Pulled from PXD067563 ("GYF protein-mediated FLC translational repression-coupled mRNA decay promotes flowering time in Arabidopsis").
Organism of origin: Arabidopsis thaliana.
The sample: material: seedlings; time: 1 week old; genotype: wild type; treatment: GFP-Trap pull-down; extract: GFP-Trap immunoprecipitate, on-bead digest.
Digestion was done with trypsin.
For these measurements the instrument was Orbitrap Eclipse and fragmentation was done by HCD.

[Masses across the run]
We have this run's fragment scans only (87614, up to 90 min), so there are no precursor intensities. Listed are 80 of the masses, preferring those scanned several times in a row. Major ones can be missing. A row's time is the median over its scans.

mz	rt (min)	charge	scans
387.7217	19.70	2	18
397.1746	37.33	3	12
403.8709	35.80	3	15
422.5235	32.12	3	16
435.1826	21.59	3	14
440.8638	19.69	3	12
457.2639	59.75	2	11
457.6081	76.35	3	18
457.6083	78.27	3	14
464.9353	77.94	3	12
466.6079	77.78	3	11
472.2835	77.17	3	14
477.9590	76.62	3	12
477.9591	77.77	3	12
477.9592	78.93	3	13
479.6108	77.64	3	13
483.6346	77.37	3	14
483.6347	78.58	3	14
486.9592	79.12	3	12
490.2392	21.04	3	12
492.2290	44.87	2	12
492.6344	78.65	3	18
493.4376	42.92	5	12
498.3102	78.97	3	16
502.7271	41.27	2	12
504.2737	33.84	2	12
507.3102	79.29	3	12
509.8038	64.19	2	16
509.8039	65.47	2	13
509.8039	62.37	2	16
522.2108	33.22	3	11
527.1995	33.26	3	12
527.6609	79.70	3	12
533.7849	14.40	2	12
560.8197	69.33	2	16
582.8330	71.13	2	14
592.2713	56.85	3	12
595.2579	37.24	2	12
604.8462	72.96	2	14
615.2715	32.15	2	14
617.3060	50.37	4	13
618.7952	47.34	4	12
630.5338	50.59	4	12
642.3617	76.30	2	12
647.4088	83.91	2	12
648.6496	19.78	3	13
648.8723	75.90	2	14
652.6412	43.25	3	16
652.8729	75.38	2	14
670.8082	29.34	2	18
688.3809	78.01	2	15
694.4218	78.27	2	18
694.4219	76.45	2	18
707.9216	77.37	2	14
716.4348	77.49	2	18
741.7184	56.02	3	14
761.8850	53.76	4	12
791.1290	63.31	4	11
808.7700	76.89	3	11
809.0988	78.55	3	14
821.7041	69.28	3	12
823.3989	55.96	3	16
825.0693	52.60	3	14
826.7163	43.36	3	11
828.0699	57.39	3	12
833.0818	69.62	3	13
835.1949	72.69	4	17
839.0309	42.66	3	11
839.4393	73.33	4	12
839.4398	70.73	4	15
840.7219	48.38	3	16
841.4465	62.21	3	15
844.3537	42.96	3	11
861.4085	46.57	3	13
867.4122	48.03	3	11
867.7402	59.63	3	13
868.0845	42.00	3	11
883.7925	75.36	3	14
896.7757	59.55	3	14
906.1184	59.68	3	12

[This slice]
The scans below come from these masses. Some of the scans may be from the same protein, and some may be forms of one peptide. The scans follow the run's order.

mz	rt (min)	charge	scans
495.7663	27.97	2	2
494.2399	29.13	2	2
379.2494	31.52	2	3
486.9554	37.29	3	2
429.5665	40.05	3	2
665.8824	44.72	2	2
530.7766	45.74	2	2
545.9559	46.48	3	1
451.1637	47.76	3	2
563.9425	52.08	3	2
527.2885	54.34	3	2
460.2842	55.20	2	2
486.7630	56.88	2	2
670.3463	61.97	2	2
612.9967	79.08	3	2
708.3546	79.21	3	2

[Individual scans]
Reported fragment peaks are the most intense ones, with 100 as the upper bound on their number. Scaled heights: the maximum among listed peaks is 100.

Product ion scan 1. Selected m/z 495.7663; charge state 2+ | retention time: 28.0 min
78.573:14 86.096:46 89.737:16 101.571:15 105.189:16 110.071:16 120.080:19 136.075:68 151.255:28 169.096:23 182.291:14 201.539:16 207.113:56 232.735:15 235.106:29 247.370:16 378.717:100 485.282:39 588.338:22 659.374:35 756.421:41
Proposed sequence: YAPAVNIDK [strong]
From: F20D22.4 protein (F20D22.4, O64488)
Fragment annotation:
378.717: y7++
136.075: imm(Y)
207.113: a2
86.096: imm(L/I)
756.421: y7
659.374: y6
235.106: b2
169.096: internal AP
588.338: y5

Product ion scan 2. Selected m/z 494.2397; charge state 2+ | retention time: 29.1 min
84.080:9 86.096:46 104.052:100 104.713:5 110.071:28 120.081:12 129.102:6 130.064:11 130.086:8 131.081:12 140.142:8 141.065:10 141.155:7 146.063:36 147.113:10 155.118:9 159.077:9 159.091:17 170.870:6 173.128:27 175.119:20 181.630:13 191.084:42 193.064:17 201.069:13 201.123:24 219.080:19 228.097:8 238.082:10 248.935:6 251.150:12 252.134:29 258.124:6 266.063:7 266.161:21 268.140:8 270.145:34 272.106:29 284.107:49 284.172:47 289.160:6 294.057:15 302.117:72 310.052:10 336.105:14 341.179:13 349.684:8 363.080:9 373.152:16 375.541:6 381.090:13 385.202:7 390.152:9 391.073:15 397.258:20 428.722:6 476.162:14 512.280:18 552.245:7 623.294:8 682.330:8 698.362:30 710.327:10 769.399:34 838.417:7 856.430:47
Proposed sequence: MSAWDLHK [very strong]
From: Proline iminopeptidase (PIP, P93732)
Fragment annotation:
104.052: imm(M)
284.172: y2
856.430: y7
86.096: imm(L/I)
191.084: a2
769.399: y6
698.362: y5
272.106: b3-H2O
110.071: imm(H)
266.161: y2-H2O
397.258: y3
219.080: b2
512.280: y4
159.091: imm(W)
373.152: internal AWD
201.069: b2-H2O
131.081: internal SA-CO
251.150: internal LH
147.113: y1
141.065: internal SA-H2O
159.077: internal SA
84.080: imm(K-NH3)
349.684: y5++
130.086: y1-NH3
385.202: y6++
838.417: y7-H2O
428.722: y7++
258.124: internal AW
129.102: y1-H2O

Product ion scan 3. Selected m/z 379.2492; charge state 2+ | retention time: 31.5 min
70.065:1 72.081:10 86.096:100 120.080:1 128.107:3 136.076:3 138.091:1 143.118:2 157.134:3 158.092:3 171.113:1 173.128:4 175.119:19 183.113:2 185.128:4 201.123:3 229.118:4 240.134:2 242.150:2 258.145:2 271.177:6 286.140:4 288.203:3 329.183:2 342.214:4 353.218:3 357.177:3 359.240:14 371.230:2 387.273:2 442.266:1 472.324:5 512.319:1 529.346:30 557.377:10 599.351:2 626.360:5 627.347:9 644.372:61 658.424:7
Proposed sequence: VTGLVLR [very strong]
From: Proline iminopeptidase (PIP, P93732)
Fragment annotation:
86.096: imm(L/I)
175.119: y1
72.081: imm(V)
557.377: y5
658.424: y6
271.177: y2-NH3
173.128: a2
288.203: y2
353.218: b4-H2O
158.092: y1-NH3
201.123: b2
183.113: b2-H2O
240.134: b3-H2O
258.145: b3
387.273: y3
143.118: internal GL-CO
371.230: b4
171.113: internal GL

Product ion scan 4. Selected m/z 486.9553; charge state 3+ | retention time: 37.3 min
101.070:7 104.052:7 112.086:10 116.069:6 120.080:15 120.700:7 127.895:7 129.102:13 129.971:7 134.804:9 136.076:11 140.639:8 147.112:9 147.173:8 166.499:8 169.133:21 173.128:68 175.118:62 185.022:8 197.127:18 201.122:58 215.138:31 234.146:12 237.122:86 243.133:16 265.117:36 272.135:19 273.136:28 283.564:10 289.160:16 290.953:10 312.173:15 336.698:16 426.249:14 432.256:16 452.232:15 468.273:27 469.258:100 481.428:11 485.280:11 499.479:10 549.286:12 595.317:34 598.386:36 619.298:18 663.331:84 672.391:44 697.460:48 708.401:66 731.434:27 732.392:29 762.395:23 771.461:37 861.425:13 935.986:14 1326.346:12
Proposed sequence: KVVTIGVVGGSDLSK [strong]
From: Phosphomannomutase (PMM, O80840)
Fragment annotation:
663.331: y7
697.460: b7
598.386: b6
762.395: y8
129.102: y1-H2O
549.286: y5
234.146: y2
147.112: y1

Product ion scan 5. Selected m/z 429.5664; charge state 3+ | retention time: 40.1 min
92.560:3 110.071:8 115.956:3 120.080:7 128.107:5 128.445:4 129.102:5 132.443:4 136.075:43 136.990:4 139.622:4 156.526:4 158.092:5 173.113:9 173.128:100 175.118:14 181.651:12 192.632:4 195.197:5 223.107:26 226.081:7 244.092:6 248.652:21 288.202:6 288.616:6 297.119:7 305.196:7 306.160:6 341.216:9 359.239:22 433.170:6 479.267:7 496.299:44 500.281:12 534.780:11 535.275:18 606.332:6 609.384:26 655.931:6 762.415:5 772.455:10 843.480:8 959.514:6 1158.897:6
Proposed sequence: SIQDAYIHAIR [very strong]
From: Phospholipase D alpha 1 (PLDALPHA1, Q38882) (or a close relative)
Fragment annotation:
173.128: a2
496.299: y4
136.075: imm(Y)
609.384: y5
359.239: y3
248.652: y4++
535.275: y9-NH3++
175.118: y1
534.780: y9-H2O++
772.455: y6
110.071: imm(H)
843.480: y7
305.196: y5++
479.267: y4-NH3
288.202: y2
244.092: internal QD
158.092: y1-NH3

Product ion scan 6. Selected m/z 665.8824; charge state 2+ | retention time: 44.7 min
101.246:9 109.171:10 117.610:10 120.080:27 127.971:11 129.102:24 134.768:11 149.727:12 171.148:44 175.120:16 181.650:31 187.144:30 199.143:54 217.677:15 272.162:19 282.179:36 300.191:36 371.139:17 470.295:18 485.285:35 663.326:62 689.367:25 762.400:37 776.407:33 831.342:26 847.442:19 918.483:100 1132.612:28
Compared with scan 4, the neutral mass is about 128.09 Da lighter. The peaks in common include scan 4's y7 and y8. Moved by the same mass: scan 4's b6 to 470.295 (b5 here).
Proposed sequence: VVTIGVVGGSDLSK [strong]
From: Phosphomannomutase (PMM, O80840)
Fragment annotation:
918.483: y10
663.326: y7
199.143: b2
171.148: a2
762.400: y8
300.191: b3
282.179: b3-H2O
1132.612: y12
129.102: y1-H2O
272.162: internal TIG
470.295: b5

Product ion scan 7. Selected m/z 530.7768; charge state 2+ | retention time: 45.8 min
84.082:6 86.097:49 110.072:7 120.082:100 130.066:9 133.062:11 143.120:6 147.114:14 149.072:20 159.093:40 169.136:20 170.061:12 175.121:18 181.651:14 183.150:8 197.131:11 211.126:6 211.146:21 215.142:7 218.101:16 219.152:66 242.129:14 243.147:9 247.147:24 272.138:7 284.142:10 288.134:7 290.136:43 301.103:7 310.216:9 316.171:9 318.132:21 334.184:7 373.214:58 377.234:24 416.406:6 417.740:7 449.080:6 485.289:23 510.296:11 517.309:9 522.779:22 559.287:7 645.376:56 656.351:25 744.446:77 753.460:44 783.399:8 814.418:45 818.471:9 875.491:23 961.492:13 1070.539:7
Proposed sequence: VFSAPWPEK [very strong]
From: hypothetical protein (AT9943_LOCUS1224, A0A7G2DWR3)
Fragment annotation:
120.082: imm(F)
219.152: a2
373.214: y3
814.418: y7
159.093: imm(W)
656.351: y5
247.147: b2
147.114: y1
961.492: y8
316.171: b3-H2O
334.184: b3
559.287: y4
84.082: imm(K-NH3)

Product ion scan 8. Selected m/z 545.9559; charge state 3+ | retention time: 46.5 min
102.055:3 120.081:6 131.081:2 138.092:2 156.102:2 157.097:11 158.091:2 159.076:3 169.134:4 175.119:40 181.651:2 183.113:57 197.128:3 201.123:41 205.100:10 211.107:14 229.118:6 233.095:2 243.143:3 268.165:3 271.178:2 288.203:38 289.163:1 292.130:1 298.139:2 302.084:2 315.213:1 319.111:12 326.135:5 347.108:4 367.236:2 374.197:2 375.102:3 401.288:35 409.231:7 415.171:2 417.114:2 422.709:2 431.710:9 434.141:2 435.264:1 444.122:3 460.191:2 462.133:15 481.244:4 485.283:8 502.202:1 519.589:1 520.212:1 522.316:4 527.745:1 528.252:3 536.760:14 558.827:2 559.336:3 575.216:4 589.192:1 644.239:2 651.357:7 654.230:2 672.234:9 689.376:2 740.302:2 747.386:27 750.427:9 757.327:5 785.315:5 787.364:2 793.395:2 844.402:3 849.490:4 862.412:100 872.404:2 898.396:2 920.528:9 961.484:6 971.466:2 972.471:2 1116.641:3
Proposed sequence: TMSAEPVAVVELPHR [very strong]
From: Carotenoid 9,10(9',10')-cleavage dioxygenase 1 (CCD1, O65572)
Fragment annotation:
175.119: y1
205.100: a2
920.528: y8
750.427: y6
651.357: y5
409.231: y3
849.490: y7
522.316: y4
102.055: imm(E)
1116.641: y10
558.827: y10++
787.364: b8
233.095: b2
158.091: y1-NH3
520.212: b5
502.202: b5-H2O
292.130: a3

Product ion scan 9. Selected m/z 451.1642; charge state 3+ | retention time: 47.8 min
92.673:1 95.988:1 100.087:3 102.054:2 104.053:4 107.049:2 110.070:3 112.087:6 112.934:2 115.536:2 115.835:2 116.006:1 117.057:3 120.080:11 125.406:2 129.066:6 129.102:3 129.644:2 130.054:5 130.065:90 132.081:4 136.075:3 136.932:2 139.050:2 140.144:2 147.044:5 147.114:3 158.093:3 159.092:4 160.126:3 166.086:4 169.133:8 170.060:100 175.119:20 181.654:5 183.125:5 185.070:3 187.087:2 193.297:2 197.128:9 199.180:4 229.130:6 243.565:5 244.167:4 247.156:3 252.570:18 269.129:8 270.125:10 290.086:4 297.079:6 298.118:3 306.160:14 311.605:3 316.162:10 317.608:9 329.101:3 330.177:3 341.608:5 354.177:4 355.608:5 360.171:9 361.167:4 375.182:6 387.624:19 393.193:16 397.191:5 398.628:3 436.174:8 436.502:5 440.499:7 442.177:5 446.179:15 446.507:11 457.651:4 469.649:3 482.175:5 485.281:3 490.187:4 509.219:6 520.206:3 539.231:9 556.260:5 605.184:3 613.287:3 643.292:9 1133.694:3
Proposed sequence: no confident match

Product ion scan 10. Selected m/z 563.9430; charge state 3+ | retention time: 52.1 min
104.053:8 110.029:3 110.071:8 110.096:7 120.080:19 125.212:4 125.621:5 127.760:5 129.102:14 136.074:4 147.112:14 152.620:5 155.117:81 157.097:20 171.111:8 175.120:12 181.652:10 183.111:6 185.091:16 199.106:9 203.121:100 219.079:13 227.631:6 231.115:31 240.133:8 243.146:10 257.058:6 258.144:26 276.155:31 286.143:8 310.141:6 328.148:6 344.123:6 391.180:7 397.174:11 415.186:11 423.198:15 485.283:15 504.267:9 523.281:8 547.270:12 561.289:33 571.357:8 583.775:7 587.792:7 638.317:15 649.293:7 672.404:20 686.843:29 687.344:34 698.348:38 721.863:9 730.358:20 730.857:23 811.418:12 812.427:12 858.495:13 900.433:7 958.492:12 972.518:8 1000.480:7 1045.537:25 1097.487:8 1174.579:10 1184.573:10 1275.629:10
Proposed sequence: VMSPTESFIHGLDEK [very strong]
From: ATP-citrate synthase alpha chain protein 1 (ACLA-1, Q9SGY2)
Fragment annotation:
203.121: a2
698.348: y6
687.344: y12++ M+1
561.289: y5
231.115: b2
276.155: y2
686.843: y12++
258.144: y2-H2O
1045.537: y9
730.857: y13++ M+1
157.097: internal SP-CO
730.358: y13++
120.080: imm(F)
185.091: internal SP
638.317: y11++
423.198: internal HGLD
129.102: y1-H2O
147.112: y1
219.079: internal MS
812.427: y7 M+1
811.418: y7
958.492: y8
415.186: internal SPTE
1174.579: y10
1275.629: y11
199.106: internal PT
504.267: y4
110.071: imm(H)
171.111: internal GL
286.143: internal SPT
104.053: imm(M)
391.180: y3
587.792: y10++
328.148: internal PTE
310.141: internal PTE-H2O

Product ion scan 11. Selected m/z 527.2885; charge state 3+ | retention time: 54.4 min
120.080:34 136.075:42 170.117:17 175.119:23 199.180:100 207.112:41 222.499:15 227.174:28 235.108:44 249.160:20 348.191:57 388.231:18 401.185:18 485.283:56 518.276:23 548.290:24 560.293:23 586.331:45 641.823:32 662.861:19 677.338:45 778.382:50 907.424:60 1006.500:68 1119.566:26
Proposed sequence: LLAYLVETEMNKR [very strong]
From: Pyrophosphate--fructose 6-phosphate 1-phosphotransferase subunit alpha 1 (PFP-ALPHA1, Q9SYP2) (or a close relative)
Fragment annotation:
199.180: a2
1006.500: y8
907.424: y7
348.191: internal LAY
778.382: y6
677.338: y5
235.108: internal AY
136.075: imm(Y)
207.112: internal AY-CO
641.823: y10++
227.174: b2
1119.566: y9
548.290: y4
175.119: y1
560.293: y9++

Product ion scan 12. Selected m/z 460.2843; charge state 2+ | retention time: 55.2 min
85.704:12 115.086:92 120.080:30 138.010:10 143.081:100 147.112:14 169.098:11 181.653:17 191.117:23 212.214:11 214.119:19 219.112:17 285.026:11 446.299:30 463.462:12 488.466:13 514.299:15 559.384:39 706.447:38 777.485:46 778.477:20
Proposed sequence: AAAFLSLVK [very strong]
From: F20D22.4 protein (F20D22.4, O64488)
Fragment annotation:
143.081: b2
115.086: a2
777.485: y7
559.384: y5
706.447: y6
120.080: imm(F)
446.299: y4
191.117: internal AF-CO
214.119: b3
219.112: internal AF
147.112: y1

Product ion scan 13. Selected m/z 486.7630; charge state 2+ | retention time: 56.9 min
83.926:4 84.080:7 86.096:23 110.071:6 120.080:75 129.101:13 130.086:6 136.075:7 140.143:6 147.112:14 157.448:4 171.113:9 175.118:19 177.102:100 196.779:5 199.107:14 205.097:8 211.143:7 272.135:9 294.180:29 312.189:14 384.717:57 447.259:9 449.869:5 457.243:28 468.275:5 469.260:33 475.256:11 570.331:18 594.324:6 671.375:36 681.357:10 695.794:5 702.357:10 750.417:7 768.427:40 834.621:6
Proposed sequence: GFPTIYFK [very strong]
From: Protein disulfide isomerase-like 1-1 (PDIL1-1, Q9XI01)
Fragment annotation:
177.102: a2
120.080: imm(F)
384.717: y6++
768.427: y6
671.375: y5
294.180: y2
457.243: y3
86.096: imm(L/I)
570.331: y4
147.112: y1
312.189: internal PTI
199.107: internal PT
129.101: y1-H2O
475.256: internal PTIY
171.113: internal PT-CO
205.097: b2
136.075: imm(Y)
750.417: y6-H2O
84.080: imm(K-NH3)
130.086: y1-NH3

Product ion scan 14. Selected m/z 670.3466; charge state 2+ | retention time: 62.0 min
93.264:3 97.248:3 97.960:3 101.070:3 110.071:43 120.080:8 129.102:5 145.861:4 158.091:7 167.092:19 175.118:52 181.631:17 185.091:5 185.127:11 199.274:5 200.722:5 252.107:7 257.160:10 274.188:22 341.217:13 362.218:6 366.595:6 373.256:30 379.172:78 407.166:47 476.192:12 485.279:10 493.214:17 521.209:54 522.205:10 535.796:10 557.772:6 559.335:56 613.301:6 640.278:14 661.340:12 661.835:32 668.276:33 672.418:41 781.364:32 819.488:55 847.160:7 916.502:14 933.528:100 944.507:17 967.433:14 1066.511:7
Proposed sequence: (pyro)-QTGHNFLWVVR [very strong]
From: UDP-glycosyltransferase 74D1 (UGT74D1, Q9SKC5)
Fragment annotation:
933.528: y7
379.172: a4
559.335: y4
819.488: y6
521.209: b5
175.118: y1
407.166: b4
110.071: imm(H)
672.418: y5
668.276: b6
661.835: p-NH3++
781.364: b7
373.256: y3
274.188: y2
493.214: a5
967.433: b8
640.278: a6
916.502: y7-NH3
661.340: p-H2O++
535.796: y8++
257.160: y2-NH3
120.080: imm(F)
1066.511: b9
252.107: b5-H2O++
158.091: y1-NH3
185.091: a2
101.070: imm(Q)

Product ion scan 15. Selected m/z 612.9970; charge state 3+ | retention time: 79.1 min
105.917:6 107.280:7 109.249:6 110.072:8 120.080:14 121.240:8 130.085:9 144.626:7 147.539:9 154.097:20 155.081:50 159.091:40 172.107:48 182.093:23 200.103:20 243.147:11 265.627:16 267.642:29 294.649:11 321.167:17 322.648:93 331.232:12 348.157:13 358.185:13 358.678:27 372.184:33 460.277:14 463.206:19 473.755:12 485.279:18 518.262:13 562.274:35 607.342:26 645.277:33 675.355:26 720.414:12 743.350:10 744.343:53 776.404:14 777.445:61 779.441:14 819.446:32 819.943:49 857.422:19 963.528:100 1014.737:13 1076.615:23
Proposed sequence: QAPGGHNVIWGLFEALK [strong]
From: Pyrophosphate--fructose 6-phosphate 1-phosphotransferase subunit alpha 1 (PFP-ALPHA1, Q9SYP2)
Fragment annotation:
963.528: y8
322.648: b7-H2O++
777.445: y7
744.343: b8-NH3
155.081: internal PG
819.943: y15++ M+1
172.107: a2
159.091: imm(W)
562.274: internal PGGHNV
372.184: b8-H2O++
645.277: b7-NH3
819.446: y15++
607.342: y5
182.093: b2-H2O
1076.615: y9
200.103: b2
857.422: b9-NH3
463.206: internal PGGHN
265.627: b6-H2O++
460.277: y4
120.080: imm(F)
348.157: internal FEA
331.232: y3
473.755: y8-NH3++
743.350: b8-H2O
130.085: y1-NH3
110.072: imm(H)

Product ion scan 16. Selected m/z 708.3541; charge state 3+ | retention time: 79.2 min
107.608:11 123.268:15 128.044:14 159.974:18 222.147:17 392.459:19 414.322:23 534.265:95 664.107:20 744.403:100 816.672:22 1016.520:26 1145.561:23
Proposed sequence: ISLGEFSLMESGQPLPFDR [weak]
From: Arginine biosynthesis bifunctional protein ArgJ, chloroplastic (At2g37500, Q9ZUR7), if the peptide is right
Fragment annotation:
744.403: y6
534.265: y4
1016.520: y9
1145.561: y10

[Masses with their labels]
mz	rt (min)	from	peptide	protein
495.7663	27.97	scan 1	YAPAVNIDK	F20D22.4
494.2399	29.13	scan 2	MSAWDLHK	PIP
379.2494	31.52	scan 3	VTGLVLR	PIP
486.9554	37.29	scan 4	KVVTIGVVGGSDLSK	PMM
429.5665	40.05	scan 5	SIQDAYIHAIR	PLDALPHA1 (or a close relative)
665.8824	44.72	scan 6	VVTIGVVGGSDLSK	PMM
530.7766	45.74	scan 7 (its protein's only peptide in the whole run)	VFSAPWPEK	hypothetical protein (A0A7G2DWR3) (rests on one peptide)
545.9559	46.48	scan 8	TMSAEPVAVVELPHR	CCD1
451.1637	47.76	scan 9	no label	-
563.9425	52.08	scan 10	VMSPTESFIHGLDEK	ACLA-1
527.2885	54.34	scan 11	LLAYLVETEMNKR	PFP-ALPHA1 (or a close relative)
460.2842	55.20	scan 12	AAAFLSLVK	F20D22.4
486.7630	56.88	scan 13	GFPTIYFK	PDIL1-1
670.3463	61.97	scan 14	(pyro)-QTGHNFLWVVR	UGT74D1
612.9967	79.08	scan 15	QAPGGHNVIWGLFEALK	PFP-ALPHA1
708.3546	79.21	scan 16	ISLGEFSLMESGQPLPFDR (uncertain)	At2g37500, if the peptide is right

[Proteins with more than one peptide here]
- Scans 1 and 12: 2 peptides of F20D22.4 protein (F20D22.4, O64488). These scans cover residues 56-64 and 218-226 of its 358 residues.
- Scans 2 and 3: 2 peptides of Proline iminopeptidase (PIP, P93732). These scans cover residues 189-195 and 335-342 of its 380 residues.
- Scans 4 and 6: 2 peptides of Phosphomannomutase (PMM, O80840). These scans cover residues 38-52 of its 246 residues.
- Scans 11 and 15: 2 peptides of Pyrophosphate--fructose 6-phosphate 1-phosphotransferase subunit alpha 1 (PFP-ALPHA1, Q9SYP2). These scans cover residues 97-113 and 398-410 of its 614 residues. 1 of the peptides could also come from a close relative.